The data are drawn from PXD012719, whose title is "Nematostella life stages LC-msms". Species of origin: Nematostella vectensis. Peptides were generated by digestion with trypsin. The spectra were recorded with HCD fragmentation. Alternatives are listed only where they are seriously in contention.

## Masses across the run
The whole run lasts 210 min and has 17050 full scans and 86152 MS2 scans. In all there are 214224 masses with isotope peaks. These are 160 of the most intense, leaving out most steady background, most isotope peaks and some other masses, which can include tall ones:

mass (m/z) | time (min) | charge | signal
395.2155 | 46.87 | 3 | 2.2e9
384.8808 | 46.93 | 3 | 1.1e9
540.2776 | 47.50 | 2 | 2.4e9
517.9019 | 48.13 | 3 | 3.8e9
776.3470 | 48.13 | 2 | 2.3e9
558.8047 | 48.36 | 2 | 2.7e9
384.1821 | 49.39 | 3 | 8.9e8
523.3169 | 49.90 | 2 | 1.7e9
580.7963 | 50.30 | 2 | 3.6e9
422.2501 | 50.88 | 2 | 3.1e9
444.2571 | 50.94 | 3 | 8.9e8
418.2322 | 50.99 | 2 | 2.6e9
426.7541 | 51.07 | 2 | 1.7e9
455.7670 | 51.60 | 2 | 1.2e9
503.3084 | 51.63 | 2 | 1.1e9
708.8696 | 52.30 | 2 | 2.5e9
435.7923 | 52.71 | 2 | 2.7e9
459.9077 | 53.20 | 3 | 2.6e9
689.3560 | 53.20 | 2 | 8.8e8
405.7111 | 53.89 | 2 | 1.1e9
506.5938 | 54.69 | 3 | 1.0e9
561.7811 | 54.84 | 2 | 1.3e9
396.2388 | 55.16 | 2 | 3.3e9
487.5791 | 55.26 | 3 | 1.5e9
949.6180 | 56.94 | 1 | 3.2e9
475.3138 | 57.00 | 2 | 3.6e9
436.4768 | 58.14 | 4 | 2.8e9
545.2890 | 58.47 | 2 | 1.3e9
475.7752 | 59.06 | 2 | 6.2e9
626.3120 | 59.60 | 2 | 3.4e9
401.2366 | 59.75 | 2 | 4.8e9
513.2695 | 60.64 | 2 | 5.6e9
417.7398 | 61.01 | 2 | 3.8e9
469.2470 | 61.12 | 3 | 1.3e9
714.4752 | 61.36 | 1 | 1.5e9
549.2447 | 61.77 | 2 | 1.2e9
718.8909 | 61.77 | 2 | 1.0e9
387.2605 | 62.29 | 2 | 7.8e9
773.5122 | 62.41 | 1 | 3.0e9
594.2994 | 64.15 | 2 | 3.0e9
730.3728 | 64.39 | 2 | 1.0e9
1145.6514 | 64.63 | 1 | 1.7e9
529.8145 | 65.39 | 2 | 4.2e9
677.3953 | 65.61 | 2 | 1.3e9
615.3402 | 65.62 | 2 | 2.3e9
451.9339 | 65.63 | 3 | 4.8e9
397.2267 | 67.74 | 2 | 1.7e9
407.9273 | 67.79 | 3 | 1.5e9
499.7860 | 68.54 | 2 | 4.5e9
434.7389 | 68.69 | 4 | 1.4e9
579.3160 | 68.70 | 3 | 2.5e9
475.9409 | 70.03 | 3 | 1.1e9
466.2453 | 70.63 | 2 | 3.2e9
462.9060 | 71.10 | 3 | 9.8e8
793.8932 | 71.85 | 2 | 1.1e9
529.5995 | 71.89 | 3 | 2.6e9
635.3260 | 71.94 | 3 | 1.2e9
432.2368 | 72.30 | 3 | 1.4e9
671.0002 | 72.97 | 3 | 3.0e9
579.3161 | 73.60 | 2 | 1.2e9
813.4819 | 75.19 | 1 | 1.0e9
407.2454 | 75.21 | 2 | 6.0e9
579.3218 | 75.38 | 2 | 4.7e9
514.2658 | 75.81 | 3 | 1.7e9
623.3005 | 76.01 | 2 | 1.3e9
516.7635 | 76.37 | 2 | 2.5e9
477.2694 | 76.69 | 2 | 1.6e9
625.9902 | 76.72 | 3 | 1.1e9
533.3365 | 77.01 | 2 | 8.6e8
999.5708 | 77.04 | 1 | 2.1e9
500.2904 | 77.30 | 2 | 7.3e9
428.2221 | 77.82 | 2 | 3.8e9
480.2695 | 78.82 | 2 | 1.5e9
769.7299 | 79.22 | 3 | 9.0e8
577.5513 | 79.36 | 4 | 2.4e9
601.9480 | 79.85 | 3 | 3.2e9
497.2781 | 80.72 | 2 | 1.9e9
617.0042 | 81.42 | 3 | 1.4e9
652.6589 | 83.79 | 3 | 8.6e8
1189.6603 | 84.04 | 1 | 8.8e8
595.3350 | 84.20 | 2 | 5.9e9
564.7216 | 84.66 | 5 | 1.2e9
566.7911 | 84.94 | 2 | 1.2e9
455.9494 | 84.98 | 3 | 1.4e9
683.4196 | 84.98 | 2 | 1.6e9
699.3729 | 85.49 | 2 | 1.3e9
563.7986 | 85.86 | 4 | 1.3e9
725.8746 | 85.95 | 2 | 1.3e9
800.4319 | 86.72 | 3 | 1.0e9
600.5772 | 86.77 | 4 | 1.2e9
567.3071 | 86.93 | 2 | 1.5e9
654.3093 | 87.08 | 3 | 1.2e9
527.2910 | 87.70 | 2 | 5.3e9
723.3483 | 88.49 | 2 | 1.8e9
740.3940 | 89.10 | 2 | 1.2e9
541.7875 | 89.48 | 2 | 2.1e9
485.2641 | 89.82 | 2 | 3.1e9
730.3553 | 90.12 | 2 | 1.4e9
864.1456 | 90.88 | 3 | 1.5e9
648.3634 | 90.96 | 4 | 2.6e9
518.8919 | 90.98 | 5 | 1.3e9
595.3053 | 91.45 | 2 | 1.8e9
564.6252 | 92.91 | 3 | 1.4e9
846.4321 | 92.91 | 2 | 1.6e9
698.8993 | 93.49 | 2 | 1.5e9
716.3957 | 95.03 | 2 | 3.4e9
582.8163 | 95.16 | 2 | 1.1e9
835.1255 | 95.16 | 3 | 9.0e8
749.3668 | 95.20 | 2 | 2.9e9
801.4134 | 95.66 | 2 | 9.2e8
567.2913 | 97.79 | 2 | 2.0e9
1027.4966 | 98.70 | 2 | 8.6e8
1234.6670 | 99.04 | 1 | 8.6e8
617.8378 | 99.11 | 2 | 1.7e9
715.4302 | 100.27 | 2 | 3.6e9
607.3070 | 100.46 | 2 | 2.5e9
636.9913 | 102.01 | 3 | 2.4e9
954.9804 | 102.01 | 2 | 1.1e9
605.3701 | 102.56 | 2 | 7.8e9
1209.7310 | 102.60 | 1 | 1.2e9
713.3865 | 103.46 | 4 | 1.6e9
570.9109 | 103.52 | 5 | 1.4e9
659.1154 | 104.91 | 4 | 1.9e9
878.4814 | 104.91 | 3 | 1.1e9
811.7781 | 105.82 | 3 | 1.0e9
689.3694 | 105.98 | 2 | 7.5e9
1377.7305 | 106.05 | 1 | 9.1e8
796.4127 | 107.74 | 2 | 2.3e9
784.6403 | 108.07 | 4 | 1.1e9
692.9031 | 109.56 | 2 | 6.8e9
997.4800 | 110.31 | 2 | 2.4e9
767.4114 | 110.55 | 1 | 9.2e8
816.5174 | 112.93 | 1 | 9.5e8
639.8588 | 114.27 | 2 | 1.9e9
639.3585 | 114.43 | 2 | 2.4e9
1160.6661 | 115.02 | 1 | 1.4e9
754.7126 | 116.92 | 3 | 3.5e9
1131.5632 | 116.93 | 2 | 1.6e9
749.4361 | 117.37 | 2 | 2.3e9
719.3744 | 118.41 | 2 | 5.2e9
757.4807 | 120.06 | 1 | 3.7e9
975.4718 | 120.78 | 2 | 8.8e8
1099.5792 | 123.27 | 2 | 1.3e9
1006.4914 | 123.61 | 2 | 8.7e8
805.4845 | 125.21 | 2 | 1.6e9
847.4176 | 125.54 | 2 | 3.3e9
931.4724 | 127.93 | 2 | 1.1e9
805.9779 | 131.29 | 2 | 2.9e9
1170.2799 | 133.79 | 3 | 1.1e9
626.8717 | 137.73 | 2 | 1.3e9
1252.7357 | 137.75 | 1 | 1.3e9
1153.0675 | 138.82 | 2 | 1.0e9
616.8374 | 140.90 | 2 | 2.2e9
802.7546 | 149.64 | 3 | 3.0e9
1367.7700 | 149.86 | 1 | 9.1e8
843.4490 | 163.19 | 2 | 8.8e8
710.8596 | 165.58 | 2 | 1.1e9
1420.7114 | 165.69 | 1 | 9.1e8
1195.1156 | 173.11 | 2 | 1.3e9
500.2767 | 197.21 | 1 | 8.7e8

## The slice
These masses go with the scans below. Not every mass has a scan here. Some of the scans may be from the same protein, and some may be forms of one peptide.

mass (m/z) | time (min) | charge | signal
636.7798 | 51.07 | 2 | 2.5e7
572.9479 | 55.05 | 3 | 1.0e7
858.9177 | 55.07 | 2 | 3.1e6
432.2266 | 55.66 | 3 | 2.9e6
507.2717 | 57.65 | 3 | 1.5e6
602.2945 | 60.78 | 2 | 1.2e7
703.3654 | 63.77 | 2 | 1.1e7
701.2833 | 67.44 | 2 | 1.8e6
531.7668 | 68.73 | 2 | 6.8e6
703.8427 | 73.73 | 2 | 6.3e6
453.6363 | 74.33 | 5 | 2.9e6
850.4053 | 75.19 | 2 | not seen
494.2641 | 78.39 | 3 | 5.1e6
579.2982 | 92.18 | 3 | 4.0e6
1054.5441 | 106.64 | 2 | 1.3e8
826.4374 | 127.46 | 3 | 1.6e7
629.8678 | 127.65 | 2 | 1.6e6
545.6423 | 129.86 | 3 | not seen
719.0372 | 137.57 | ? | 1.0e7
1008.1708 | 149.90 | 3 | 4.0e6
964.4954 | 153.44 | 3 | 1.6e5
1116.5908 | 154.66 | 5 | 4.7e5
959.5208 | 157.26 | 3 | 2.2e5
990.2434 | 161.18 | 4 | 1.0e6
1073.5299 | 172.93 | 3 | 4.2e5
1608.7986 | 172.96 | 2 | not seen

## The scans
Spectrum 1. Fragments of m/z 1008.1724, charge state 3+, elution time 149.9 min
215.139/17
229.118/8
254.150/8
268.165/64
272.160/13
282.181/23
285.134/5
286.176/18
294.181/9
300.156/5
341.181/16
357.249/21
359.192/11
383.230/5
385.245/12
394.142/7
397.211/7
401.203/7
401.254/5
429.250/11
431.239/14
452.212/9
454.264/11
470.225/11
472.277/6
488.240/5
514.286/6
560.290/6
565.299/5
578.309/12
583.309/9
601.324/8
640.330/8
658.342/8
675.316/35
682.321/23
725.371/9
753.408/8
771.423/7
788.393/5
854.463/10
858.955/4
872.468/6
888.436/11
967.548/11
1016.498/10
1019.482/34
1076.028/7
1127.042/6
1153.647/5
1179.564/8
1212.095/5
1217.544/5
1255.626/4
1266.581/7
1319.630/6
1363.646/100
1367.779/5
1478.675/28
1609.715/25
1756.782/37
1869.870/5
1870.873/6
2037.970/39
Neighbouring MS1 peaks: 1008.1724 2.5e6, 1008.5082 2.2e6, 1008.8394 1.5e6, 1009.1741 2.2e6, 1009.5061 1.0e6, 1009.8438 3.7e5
Peaks accounted for: y2 = 294.181; y3 = 431.239; y4 = 578.309; y5 = 725.371; y6 = 888.436; y7 = 1016.498; y8 = 1179.564; y9 = 1266.581; y10 = 1363.646; y10++ = 682.321; y11 = 1478.675; y12 = 1609.715; y13 = 1756.782; y14 = 1869.870; y16 = 2037.970; y16++ = 1019.482; y17++ = 1076.028; y22++ = 1319.630; b2 = 215.139; b3 = 286.176; b4 = 385.245; b5 = 514.286; b6 = 601.324; b7 = 658.342; b8 = 771.423; b9 = 872.468; b12 = 1153.647; b3-H2O = 268.165; b6-H2O = 583.309; b7-H2O = 640.330; b8-H2O = 753.408; b9-H2O = 854.463; b10-H2O = 967.548; a4 = 357.249; int(VE) = 229.118; int(TAV-H2O) = 254.150; int(TAV) = 272.160; int(LPA) = 282.181; int(FH) = 285.134; int(AVE) = 300.156; int(SGIT) = 359.192; int(TLPA) = 383.230; int(FMD) = 394.142; int(TAVE) = 401.203; int(PAIF) = 429.250; int(PAIFM) = 560.290; int(PAIFMD) = 675.316; y14 isotope = 1870.873
Peptide candidates: {"LTAVESGITLPAIFMDPSYQYFFHFK": "99%"}
Source protein: Choline/carnitine acyltransferase domain-containing protein (NEMVEDRAFT_v1g95805, A7RW65)

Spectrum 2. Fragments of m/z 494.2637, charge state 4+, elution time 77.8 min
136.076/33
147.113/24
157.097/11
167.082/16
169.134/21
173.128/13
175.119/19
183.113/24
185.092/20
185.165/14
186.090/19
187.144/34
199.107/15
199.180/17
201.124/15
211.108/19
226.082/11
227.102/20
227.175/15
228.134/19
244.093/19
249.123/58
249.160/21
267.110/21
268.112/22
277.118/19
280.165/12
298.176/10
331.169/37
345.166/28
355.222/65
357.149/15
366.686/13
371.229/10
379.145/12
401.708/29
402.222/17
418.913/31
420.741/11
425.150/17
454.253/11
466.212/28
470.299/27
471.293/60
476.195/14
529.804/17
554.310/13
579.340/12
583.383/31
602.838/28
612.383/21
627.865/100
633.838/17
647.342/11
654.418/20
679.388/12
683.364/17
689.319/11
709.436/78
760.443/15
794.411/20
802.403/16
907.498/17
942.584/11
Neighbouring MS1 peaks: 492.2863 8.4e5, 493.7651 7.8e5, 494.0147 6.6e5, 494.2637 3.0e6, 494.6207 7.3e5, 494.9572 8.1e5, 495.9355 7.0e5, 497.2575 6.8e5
Peaks accounted for: nothing assigned
Peptide candidates: no reliable match

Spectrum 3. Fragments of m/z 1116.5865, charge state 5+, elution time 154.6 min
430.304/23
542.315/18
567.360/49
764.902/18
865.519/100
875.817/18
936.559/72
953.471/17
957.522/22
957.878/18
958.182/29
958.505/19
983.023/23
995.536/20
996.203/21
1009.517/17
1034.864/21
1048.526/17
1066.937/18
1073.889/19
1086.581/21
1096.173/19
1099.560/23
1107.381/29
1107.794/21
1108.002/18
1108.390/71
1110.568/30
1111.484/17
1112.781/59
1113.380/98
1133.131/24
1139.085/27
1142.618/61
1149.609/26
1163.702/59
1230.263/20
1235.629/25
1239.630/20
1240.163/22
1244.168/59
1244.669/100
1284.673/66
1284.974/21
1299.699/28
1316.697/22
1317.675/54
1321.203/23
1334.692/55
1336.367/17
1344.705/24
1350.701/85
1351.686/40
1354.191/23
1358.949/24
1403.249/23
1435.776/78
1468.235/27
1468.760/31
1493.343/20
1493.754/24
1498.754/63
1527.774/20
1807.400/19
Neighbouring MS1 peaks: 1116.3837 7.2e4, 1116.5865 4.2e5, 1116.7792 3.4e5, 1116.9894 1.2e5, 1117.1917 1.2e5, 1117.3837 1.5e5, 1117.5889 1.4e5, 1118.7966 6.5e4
Peaks accounted for: nothing assigned
Peptide candidates: unknown

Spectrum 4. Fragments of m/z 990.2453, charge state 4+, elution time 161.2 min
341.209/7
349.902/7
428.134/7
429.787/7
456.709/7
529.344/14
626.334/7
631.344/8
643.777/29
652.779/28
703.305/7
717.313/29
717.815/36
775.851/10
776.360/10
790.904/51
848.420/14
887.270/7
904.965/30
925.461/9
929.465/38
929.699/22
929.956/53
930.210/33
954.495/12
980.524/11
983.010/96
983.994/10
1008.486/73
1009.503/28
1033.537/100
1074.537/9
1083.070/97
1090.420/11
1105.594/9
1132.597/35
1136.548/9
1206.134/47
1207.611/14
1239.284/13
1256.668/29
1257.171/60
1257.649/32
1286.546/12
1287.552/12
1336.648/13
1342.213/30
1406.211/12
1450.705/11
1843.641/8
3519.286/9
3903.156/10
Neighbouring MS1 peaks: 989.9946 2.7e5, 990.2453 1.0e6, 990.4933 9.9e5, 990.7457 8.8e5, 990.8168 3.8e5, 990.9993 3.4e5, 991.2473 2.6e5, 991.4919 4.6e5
Peaks accounted for: y4 = 529.344; y8 = 980.524; y10++ = 626.334; y13++ = 790.904; y14++ = 848.420; y15++ = 904.965; y16++ = 954.495; y17++ = 983.010; y18++ = 1033.537; y19++ = 1083.070; y20++ = 1132.597; y21++ = 1206.134; y22++ = 1256.668; y25++ = 1406.211; y19-NH3++ = 1074.537; y22++ isotope = 1257.171
Peptide candidates: {"EIPQGAENC[+57.0215]FEGLTFVVTGVLDSIERDHAQDLIQR via the M+1 peak": "85%"}
Source protein: Replication factor C subunit 1 (NEMVEDRAFT_v1g132328, A7SUL3)

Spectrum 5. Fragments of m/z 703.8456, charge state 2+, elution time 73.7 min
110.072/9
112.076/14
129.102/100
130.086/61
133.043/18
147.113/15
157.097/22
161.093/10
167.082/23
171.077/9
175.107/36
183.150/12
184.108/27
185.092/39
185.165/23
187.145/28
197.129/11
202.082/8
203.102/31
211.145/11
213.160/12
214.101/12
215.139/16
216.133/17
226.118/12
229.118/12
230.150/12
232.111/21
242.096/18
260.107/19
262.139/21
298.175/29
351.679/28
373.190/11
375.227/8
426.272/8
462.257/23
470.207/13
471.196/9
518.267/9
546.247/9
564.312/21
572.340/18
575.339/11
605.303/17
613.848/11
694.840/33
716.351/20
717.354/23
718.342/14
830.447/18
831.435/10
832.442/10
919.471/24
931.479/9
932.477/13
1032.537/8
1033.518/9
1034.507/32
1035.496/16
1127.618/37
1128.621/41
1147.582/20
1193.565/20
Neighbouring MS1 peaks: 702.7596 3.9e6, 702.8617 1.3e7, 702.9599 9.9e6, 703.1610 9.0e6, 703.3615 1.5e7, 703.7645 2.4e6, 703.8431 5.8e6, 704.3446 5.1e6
Peaks accounted for: y1 = 147.113; y2 = 262.139; y3 = 375.227; y4 = 462.257; y5 = 575.339; y7 = 832.442; y8 = 919.471; y9 = 1034.507; y10 = 1147.582; b2 = 260.107; b3 = 373.190; y1-H2O = 129.102; y1-NH3 = 130.086; b2-H2O = 242.096; b4-H2O = 470.207; b4-NH3 = 471.196; a2 = 232.111; parent-H2O++ = 694.840
Peptide candidates: {"QMIDSEQLSIDK": "99%"}
Source protein: Choline/carnitine acyltransferase domain-containing protein (NEMVEDRAFT_v1g95805, A7RW65)

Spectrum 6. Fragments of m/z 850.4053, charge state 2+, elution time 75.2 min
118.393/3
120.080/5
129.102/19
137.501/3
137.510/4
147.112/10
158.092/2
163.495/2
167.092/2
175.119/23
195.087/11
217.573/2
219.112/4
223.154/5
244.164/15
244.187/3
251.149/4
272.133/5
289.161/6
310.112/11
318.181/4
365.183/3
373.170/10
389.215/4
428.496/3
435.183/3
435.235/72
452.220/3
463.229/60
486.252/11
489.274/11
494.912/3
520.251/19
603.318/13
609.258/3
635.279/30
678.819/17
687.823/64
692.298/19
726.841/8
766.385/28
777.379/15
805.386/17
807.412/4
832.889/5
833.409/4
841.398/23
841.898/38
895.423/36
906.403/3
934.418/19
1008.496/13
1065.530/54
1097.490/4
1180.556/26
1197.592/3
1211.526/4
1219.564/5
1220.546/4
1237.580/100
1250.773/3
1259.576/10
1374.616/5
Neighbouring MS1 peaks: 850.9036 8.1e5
Peaks accounted for: y1 = 175.119; y2 = 289.161; y4 = 489.274; y5 = 603.318; y6 = 766.385; y7 = 895.423; y8 = 1008.496; y9 = 1065.530; y10 = 1180.556; y11 = 1237.580; y12 = 1374.616; y12++ = 687.823; b4 = 463.229; b5 = 520.251; b6 = 635.279; b7 = 692.298; b8 = 805.386; b9 = 934.418; b10 = 1097.490; b11 = 1211.526; y1-NH3 = 158.092; y2-NH3 = 272.133; y11-H2O = 1219.564; y11-NH3 = 1220.546; y12-H2O++ = 678.819; a4 = 435.235; parent-H2O++ = 841.398; parent-NH3++ = 841.898; int(HG-CO) = 167.092; int(HG) = 195.087; int(LH-CO) = 223.154; int(LH) = 251.149; int(HGD) = 310.112
Peptide candidates: {"[-17.0265]-QTLHGDGIEYNSLNR": "99%"}
Source protein: Choline/carnitine acyltransferase domain-containing protein (NEMVEDRAFT_v1g95805, A7RW65)

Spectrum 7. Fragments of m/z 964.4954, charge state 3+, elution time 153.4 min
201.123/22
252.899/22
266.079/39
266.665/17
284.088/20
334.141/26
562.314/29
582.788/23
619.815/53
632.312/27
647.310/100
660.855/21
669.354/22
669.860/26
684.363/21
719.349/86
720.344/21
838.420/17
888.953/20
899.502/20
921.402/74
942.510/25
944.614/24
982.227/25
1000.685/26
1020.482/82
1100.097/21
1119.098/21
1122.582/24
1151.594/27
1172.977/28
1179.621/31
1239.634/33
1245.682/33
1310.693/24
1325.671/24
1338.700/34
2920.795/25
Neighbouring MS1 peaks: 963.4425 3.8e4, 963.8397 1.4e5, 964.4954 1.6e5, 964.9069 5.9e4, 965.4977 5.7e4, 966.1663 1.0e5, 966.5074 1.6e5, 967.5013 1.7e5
Peaks accounted for: y5 = 632.312; y6 = 719.349; y8 = 921.402; y9 = 1020.482; y21++ = 1119.098; b12++ = 562.314; b13++ = 619.815; b14++ = 669.354; b14++ isotope = 669.860
Peptide candidates: {"GSVLASHTSALVDVLFSALVSDSPSLC[+57.0215]R via the M+3 peak": "90%"}
Source protein: MMS19 nucleotide excision repair protein (NEMVEDRAFT_v1g212030, A7SGP8)

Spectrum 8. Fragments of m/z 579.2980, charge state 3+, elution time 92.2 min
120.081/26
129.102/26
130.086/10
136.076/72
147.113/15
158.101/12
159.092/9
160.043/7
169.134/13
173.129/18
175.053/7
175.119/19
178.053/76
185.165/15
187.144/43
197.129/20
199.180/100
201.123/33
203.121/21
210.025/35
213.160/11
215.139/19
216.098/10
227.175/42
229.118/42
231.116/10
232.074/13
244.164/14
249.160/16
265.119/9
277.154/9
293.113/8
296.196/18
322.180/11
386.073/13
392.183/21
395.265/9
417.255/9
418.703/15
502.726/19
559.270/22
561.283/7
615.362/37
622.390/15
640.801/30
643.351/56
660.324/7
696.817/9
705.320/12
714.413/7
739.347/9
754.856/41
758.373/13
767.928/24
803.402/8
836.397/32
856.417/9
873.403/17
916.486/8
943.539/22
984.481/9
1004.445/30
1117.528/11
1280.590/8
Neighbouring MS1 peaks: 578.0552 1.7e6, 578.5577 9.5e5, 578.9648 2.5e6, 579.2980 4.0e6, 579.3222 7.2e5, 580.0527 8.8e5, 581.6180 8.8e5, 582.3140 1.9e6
Peaks accounted for: y1 = 147.113; y2 = 244.164; y6 = 739.347; y7 = 836.397; y7++ = 418.703; b2 = 197.129; b3 = 296.196; b4 = 395.265; b6 = 622.390; y1-H2O = 129.102; y1-NH3 = 130.086; a2 = 169.134; immonium F = 120.081; immonium Y = 136.076
Peptide candidates: {"VPVVINYNPSC[+57.0215]TFPK via the M+1 peak": "40%", "VPVVINYN[+0.9840]PSC[+57.0215]TFPK": "40%", "VPVVIN[+0.9840]YNPSC[+57.0215]TFPK": "5%"}
Deamidation and a 13C precursor both add about 1 Da.
Source protein: Choline/carnitine acyltransferase domain-containing protein (NEMVEDRAFT_v1g95805, A7RW65)

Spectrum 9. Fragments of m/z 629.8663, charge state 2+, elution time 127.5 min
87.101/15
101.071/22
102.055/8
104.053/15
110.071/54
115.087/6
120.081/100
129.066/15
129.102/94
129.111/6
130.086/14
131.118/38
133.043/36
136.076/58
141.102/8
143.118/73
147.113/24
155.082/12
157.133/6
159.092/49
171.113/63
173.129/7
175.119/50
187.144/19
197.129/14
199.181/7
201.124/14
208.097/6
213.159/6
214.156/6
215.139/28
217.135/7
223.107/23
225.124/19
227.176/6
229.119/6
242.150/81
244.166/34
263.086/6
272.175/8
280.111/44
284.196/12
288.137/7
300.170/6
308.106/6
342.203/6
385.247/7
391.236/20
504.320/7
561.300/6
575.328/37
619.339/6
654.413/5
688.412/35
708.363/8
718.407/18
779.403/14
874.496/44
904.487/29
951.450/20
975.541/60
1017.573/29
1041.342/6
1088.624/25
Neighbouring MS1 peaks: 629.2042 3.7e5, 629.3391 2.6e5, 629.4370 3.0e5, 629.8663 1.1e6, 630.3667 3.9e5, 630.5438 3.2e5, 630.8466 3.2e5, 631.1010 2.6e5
Peaks accounted for: y1 = 175.119; y4 = 575.328; y5 = 688.412; y6 = 874.496; y7 = 975.541; y8 = 1088.624; b2 = 171.113; b3 = 284.196; b4 = 385.247; a2 = 143.118; immonium W = 159.092
Peptide candidates: {"AVITWLWLTR": "99%"}
Source protein: MMS19 nucleotide excision repair protein (NEMVEDRAFT_v1g212030, A7SGP8)

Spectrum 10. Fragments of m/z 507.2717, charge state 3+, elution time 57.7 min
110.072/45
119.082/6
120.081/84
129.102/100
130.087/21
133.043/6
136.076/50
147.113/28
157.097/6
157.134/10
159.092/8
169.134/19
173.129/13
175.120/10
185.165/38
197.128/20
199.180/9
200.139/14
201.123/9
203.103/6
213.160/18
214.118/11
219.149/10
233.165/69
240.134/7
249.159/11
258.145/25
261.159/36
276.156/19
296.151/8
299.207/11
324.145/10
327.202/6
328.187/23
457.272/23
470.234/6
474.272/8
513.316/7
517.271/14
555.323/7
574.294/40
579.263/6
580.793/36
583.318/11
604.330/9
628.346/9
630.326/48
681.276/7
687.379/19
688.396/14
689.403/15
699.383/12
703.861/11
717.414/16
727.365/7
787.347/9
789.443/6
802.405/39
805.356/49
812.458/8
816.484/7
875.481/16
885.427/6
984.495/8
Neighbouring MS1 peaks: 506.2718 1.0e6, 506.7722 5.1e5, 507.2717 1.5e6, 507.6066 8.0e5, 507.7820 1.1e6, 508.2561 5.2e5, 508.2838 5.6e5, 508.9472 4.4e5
Peaks accounted for: y1 = 147.113; y2 = 276.156; y5 = 579.263; y7 = 805.356; y11++ = 580.793; y12++ = 630.326; y13++ = 703.861; b2 = 261.159; b5 = 474.272; y1-H2O = 129.102; y1-NH3 = 130.087; y2-H2O = 258.145; y7-H2O = 787.347; a2 = 233.165; int(VGG) = 214.118; int(GLK) = 299.207; int(VGGL) = 327.202; immonium F = 120.081
Peptide candidates: {"IFVGGLKPETSDEK": "99%"}
Source protein: RRM domain-containing protein (NEMVEDRAFT_v1g233029, A7SCX6)

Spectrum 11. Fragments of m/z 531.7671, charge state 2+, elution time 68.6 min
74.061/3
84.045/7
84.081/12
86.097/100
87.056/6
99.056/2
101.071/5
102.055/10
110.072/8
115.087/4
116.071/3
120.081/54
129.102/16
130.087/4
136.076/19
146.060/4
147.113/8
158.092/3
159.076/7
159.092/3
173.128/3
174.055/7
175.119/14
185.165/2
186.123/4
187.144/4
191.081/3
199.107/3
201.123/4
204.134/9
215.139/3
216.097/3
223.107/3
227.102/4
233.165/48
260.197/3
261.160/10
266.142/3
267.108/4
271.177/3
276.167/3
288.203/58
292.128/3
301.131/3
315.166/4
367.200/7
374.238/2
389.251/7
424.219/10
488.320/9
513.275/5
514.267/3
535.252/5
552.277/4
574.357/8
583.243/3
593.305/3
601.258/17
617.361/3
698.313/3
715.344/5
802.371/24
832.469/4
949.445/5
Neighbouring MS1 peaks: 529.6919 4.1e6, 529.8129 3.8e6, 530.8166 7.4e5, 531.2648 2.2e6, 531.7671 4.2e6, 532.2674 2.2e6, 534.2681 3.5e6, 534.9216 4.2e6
Peaks accounted for: y1 = 147.113; y2 = 204.134; y3 = 367.200; y4 = 424.219; y5 = 552.277; y6 = 715.344; y7 = 802.371; y8 = 949.445; b2 = 261.160; y1-H2O = 129.102; y1-NH3 = 130.087; y2-H2O = 186.123; y5-NH3 = 535.252; y6-NH3 = 698.313; a2 = 233.165; int(YQ) = 292.128; immonium Q-NH3 = 84.045; immonium K-NH3 = 84.081; immonium L/I = 86.097; immonium Q = 101.071; immonium F = 120.081; immonium Y = 136.076
Peptide candidates: {"LFSYQGYGK": "99%"}
Source protein: Choline/carnitine acyltransferase domain-containing protein (NEMVEDRAFT_v1g95805, A7RW65)

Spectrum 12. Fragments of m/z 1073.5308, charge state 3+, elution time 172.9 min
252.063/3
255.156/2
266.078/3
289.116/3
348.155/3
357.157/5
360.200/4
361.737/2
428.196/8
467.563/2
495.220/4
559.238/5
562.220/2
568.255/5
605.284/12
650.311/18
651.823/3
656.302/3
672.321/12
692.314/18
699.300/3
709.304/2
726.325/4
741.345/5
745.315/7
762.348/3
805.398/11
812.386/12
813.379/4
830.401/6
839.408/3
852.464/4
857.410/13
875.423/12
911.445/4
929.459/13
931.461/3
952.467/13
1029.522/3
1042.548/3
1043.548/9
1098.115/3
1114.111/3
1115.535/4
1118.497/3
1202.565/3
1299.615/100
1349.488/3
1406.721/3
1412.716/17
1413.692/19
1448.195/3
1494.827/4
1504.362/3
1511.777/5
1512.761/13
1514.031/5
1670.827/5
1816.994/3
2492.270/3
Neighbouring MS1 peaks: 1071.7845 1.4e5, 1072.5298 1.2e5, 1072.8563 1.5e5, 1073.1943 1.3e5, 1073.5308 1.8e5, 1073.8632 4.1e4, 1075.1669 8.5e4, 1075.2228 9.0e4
Peaks accounted for: y3 = 360.200; y6 = 605.284; y7 = 692.314; y8 = 805.398; y9 = 952.467; y10 = 1115.535; y11 = 1202.565; y12 = 1299.615; y12++ = 650.311; y13 = 1412.716; y14 = 1511.777; b3 = 289.116; b5 = 562.220; b7 = 762.348; b8 = 875.423; b7-NH3 = 745.315; b8-H2O = 857.410; int(PSY) = 348.155; int(PMQ) = 357.157; int(PMQA) = 428.196; int(PMQAM) = 559.238; int(PMQAML) = 672.321
Peptide candidates: {"SNSSWSLLPMQAMLSAVIPSYFISGGMGQR via the M+3 peak": "90%"}
Source protein: Replication factor C subunit 1 (NEMVEDRAFT_v1g132328, A7SUL3)

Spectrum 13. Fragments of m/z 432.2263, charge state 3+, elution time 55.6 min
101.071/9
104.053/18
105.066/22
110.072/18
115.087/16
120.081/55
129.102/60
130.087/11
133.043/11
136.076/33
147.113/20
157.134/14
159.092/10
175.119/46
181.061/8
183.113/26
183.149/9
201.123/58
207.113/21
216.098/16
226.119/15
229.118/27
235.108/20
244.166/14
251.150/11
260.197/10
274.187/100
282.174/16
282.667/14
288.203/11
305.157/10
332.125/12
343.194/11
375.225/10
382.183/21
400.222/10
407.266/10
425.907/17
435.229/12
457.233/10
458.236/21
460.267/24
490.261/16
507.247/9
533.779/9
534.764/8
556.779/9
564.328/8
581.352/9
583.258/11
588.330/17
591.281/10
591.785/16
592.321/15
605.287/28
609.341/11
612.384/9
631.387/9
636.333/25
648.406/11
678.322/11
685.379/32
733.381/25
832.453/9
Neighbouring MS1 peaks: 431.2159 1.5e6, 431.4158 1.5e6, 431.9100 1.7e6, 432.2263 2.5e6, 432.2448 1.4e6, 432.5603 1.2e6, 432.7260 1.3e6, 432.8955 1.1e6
Peaks accounted for: y1 = 175.119; y2 = 274.187; y4 = 490.261; y5 = 605.287; y6 = 733.381; y7 = 832.453; y9++ = 533.779; b2 = 229.118; a2 = 201.123; immonium F = 120.081
Peptide candidates: {"LDSFVKDTDVR": "99%"}
Source protein: Choline/carnitine acyltransferase domain-containing protein (NEMVEDRAFT_v1g95805, A7RW65)

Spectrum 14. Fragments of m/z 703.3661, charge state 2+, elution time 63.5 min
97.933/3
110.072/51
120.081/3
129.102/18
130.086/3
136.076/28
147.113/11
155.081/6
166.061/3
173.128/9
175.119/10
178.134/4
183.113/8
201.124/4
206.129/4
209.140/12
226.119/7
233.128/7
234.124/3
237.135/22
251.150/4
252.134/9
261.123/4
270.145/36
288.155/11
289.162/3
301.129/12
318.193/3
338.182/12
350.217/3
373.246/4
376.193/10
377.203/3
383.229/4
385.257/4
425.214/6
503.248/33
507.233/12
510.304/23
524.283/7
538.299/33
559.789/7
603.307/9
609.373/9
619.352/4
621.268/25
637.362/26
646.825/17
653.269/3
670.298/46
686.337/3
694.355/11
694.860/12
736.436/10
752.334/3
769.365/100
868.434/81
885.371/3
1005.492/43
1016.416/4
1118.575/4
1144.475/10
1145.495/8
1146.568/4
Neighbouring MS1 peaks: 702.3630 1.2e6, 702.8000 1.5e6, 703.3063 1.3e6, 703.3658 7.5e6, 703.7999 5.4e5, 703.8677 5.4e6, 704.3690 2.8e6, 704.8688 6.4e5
Peaks accounted for: y1 = 175.119; y2 = 289.162; y3 = 376.193; y4 = 507.233; y5 = 670.298; y6 = 769.365; y7 = 868.434; y8 = 1005.492; y8++ = 503.248; y9 = 1118.575; y9++ = 559.789; y10++ = 603.307; y11++ = 646.825; b2 = 201.124; b3 = 288.155; b5 = 538.299; b6 = 637.362; b7 = 736.436; y5-NH3 = 653.269; y6-NH3 = 752.334; b2-H2O = 183.113; b3-H2O = 270.145; b4-H2O = 383.229; b6-H2O = 619.352; a2 = 173.128; a5 = 510.304; a6 = 609.373; parent-H2O++ = 694.355; parent-NH3++ = 694.860; int(HV-CO) = 209.140; int(HV) = 237.135; int(LH) = 251.150; int(SLH) = 338.182; int(LHV) = 350.217; int(SSLH) = 425.214; immonium H = 110.072; immonium Y = 136.076
Peptide candidates: {"LSSLHVVYMSNR": "75%"}

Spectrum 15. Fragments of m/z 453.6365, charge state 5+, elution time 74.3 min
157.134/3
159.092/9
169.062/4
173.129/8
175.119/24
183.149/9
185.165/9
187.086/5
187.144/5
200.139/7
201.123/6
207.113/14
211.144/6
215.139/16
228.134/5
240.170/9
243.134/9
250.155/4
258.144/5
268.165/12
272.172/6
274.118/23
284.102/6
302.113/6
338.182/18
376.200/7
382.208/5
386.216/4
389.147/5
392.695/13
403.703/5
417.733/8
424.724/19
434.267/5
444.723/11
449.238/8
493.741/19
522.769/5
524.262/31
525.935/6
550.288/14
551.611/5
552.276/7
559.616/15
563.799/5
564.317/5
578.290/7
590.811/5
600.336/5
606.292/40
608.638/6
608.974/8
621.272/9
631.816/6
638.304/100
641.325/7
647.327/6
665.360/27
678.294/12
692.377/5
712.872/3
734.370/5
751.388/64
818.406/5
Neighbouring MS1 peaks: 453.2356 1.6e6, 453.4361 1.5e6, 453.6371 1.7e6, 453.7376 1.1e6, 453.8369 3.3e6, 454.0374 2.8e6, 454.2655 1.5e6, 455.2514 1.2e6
Peaks accounted for: y1 = 175.119; y5+++ = 207.113; y8++ = 493.741; y9++ = 550.288; y10++ = 631.816
Peptide candidates: {"AYAPVKEIEYITEHSSNRR via the M+1 peak": "85%"}
Source protein: RRM domain-containing protein (NEMVEDRAFT_v1g233029, A7SCX6)

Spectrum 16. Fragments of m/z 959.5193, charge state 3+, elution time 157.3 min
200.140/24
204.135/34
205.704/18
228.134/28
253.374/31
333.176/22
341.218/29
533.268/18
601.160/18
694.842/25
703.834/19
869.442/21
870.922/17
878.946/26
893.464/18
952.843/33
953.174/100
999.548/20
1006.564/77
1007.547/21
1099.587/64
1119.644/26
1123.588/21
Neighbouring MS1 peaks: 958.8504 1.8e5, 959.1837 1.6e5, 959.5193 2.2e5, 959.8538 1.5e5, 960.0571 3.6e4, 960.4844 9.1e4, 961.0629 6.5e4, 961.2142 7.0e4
Peaks accounted for: y2 = 204.135; y3 = 333.176; y8 = 893.464; y9 = 1006.564; y10 = 1119.644; b2 = 228.134; b3 = 341.218; b13-H2O++ = 694.842; b16-H2O++ = 869.442; a2 = 200.140; parent-H2O+++ = 952.843; parent-NH3+++ = 953.174
Peptide candidates: {"QVISHLAVNEAEDVLHIIVSNFIEGK via the M+2 peak": "70%", "QVISHLAVN[+0.9840]EAEDVLHIIVSNFIEGK via the M+1 peak": "15%"}
Deamidation and a 13C precursor both add about 1 Da.
Source protein: MMS19 nucleotide excision repair protein (NEMVEDRAFT_v1g212030, A7SGP8)

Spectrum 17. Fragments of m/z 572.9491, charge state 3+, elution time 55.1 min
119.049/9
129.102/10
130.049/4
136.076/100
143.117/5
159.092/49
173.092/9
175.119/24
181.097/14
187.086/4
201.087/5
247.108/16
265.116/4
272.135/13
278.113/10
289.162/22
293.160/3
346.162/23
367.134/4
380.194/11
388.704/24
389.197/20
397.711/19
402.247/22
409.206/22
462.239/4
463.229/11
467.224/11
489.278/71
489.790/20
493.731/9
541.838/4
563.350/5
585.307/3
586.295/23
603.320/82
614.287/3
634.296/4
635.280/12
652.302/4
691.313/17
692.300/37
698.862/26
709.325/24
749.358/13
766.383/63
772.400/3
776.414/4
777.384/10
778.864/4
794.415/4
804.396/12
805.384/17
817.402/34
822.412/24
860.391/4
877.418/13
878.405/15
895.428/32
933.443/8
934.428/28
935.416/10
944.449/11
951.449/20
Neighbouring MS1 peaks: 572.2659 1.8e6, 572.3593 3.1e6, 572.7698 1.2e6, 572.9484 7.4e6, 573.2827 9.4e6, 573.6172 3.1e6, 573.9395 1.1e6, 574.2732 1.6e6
Compared with scan 6, this peptide measures about 17.03 Da heavier. Shared peaks include scan 6's y1, y2, y4, y5, y6 and y7. Moved by the same mass: that scan's b6 to 652.302, b7 to 709.325, b8 to 822.412, b9 to 951.449.
Peaks accounted for: y1 = 175.119; y2 = 289.162; y3 = 402.247; y4 = 489.278; y5 = 603.320; y6 = 766.383; y7 = 895.428; b6 = 652.302; b7 = 709.325; b8 = 822.412; b9 = 951.449; y2-NH3 = 272.135; y5-H2O = 585.307; y5-NH3 = 586.295; y5-H2O++ = 293.160; y6-NH3 = 749.358; y7-H2O = 877.418; y7-NH3 = 878.405; b4-H2O = 462.239; b4-NH3 = 463.229; b6-H2O = 634.296; b6-NH3 = 635.280; b7-H2O = 691.313; b7-NH3 = 692.300; b7-H2O++ = 346.162; b8-H2O = 804.396; b8-NH3 = 805.384; b9-H2O = 933.443; b9-NH3 = 934.428; b9-H2O++ = 467.224; a8 = 794.415; int(YN) = 278.113; int(HGDG) = 367.134; immonium Y = 136.076
Peptide candidates: {"QTLHGDGIEYNSLNR": "99%"}
Source protein: Choline/carnitine acyltransferase domain-containing protein (NEMVEDRAFT_v1g95805, A7RW65)

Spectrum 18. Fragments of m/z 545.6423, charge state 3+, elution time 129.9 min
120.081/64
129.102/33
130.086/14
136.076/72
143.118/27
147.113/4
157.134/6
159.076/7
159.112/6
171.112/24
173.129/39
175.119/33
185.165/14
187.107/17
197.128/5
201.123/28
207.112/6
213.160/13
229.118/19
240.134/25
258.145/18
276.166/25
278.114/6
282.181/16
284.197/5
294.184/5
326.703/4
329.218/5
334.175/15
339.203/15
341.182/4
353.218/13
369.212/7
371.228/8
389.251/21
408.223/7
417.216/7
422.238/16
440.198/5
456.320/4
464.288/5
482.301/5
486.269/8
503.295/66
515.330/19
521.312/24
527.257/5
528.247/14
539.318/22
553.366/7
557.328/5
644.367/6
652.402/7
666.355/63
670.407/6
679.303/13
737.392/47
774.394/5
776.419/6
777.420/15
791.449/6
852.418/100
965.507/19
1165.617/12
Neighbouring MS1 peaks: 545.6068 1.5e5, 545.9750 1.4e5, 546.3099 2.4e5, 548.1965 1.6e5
Peaks accounted for: y1 = 175.119; y2 = 276.166; y3 = 389.251; y4 = 503.295; y5 = 666.355; y6 = 737.392; y7 = 852.418; y8 = 965.507; y10 = 1165.617; b2 = 171.112; b3 = 258.145; b6 = 557.328; b7 = 670.407; y4-NH3 = 486.269; b3-H2O = 240.134; b4-H2O = 339.203; b6-H2O = 539.318; b7-H2O = 652.402; a2 = 143.118; int(AS) = 159.076; int(SV-CO) = 159.112; int(IS-CO) = 173.129; int(VI-CO) = 185.165; int(SV) = 187.107; int(IS) = 201.123; int(VI) = 213.160; int(LD) = 229.118; int(YN) = 278.114; int(ASVI) = 371.228; immonium Y = 136.076
Peptide candidates: {"VASVISLLDAYNLTR": "99%"}
Source protein: Replication factor C subunit 1 (NEMVEDRAFT_v1g132328, A7SUL3)

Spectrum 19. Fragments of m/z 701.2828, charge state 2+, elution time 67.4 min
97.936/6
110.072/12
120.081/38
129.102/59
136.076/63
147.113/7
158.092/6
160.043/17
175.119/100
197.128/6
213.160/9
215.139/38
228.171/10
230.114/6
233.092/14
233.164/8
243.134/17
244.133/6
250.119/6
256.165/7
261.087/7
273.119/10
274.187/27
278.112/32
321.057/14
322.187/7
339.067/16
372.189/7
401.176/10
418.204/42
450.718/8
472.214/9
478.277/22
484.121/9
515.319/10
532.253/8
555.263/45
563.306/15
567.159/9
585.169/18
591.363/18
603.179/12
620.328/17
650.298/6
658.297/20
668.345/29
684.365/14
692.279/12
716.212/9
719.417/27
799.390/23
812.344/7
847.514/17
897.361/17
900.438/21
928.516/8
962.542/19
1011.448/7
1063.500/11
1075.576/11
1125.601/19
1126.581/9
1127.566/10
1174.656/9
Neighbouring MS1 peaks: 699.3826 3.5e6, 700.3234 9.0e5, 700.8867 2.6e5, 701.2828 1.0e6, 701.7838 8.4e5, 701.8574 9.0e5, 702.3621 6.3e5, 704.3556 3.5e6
Peaks accounted for: nothing assigned
Peptide candidates: unassigned

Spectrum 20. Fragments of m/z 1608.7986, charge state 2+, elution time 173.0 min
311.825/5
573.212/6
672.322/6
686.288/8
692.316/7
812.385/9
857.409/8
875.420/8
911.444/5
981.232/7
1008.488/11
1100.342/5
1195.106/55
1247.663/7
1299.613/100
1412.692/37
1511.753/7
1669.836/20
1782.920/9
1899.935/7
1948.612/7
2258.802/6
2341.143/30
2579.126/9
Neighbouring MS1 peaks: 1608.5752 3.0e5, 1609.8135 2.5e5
Peaks accounted for: y7 = 692.316; y12 = 1299.613; y13 = 1412.692; y14 = 1511.753; y16 = 1669.836; y17 = 1782.920; y22 = 2341.143; b8 = 875.420; b8-H2O = 857.409; b18-NH3 = 1899.935; int(PMQAML) = 672.322
Peptide candidates: {"SNSSWSLLPMQAMLSAVIPSYFISGGMGQR via the M+1 peak": "60%"}
Source protein: Replication factor C subunit 1 (NEMVEDRAFT_v1g132328, A7SUL3), if the peptide is right

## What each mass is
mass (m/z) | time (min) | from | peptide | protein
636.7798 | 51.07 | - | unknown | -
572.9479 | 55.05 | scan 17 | QTLHGDGIEYNSLNR | Choline/carnitine acyltransferase domain-containing protein (A7RW65)
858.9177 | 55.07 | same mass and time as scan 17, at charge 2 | QTLHGDGIEYNSLNR | Choline/carnitine acyltransferase domain-containing protein (A7RW65)
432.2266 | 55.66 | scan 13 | LDSFVKDTDVR | Choline/carnitine acyltransferase domain-containing protein (A7RW65)
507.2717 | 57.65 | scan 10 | IFVGGLKPETSDEK | RRM domain-containing protein (A7SCX6)
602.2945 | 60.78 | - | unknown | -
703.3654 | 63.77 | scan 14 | LSSLHVVYMSNR (uncertain) | -
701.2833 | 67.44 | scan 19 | unknown | -
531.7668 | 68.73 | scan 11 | LFSYQGYGK | Choline/carnitine acyltransferase domain-containing protein (A7RW65)
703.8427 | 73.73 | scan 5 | QMIDSEQLSIDK | Choline/carnitine acyltransferase domain-containing protein (A7RW65)
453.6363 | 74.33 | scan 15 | AYAPVKEIEYITEHSSNRR via the M+1 peak | RRM domain-containing protein (A7SCX6)
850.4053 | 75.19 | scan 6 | [-17.0265]-QTLHGDGIEYNSLNR | Choline/carnitine acyltransferase domain-containing protein (A7RW65)
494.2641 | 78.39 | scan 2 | unknown | -
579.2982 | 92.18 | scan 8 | VPVVINYNPSC[+57.0215]TFPK via the M+1 peak (uncertain) | Choline/carnitine acyltransferase domain-containing protein (A7RW65)
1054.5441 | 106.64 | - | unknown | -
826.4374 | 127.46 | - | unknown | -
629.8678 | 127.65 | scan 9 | AVITWLWLTR | MMS19 nucleotide excision repair protein (A7SGP8)
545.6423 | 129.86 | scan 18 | VASVISLLDAYNLTR | Replication factor C subunit 1 (A7SUL3)
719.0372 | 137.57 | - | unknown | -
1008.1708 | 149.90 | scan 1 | LTAVESGITLPAIFMDPSYQYFFHFK | Choline/carnitine acyltransferase domain-containing protein (A7RW65)
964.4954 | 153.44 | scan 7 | GSVLASHTSALVDVLFSALVSDSPSLC[+57.0215]R via the M+3 peak | MMS19 nucleotide excision repair protein (A7SGP8)
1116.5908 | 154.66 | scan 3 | unknown | -
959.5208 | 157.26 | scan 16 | QVISHLAVNEAEDVLHIIVSNFIEGK via the M+2 peak (uncertain) | MMS19 nucleotide excision repair protein (A7SGP8)
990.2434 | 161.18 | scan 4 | EIPQGAENC[+57.0215]FEGLTFVVTGVLDSIERDHAQDLIQR via the M+1 peak | Replication factor C subunit 1 (A7SUL3)
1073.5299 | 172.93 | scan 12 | SNSSWSLLPMQAMLSAVIPSYFISGGMGQR via the M+3 peak | Replication factor C subunit 1 (A7SUL3)
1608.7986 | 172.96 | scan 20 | SNSSWSLLPMQAMLSAVIPSYFISGGMGQR via the M+1 peak (uncertain) | Replication factor C subunit 1 (A7SUL3), if the peptide is right

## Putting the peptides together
- Scans 1, 5, 6, 8, 11, 13 and 17: 6 peptides of Choline/carnitine acyltransferase domain-containing protein (NEMVEDRAFT_v1g95805, A7RW65). These scans cover residues 84-98, 123-134, 282-296, 376-395 and 500-525 of its 605 residues.
- Scans 4, 12 and 18: 3 peptides of Replication factor C subunit 1 (NEMVEDRAFT_v1g132328, A7SUL3). These scans cover residues 46-80, 562-591 and 657-671 of its 793 residues. Scan 20 may belong here too.
- Scans 7, 9 and 16: 3 peptides of MMS19 nucleotide excision repair protein (NEMVEDRAFT_v1g212030, A7SGP8). These scans cover residues 303-330, 537-562 and 672-681 of its 897 residues.
- Scans 10 and 15: 2 peptides of RRM domain-containing protein (NEMVEDRAFT_v1g233029, A7SCX6). These scans cover residues 119-132 and 140-158 of its 305 residues.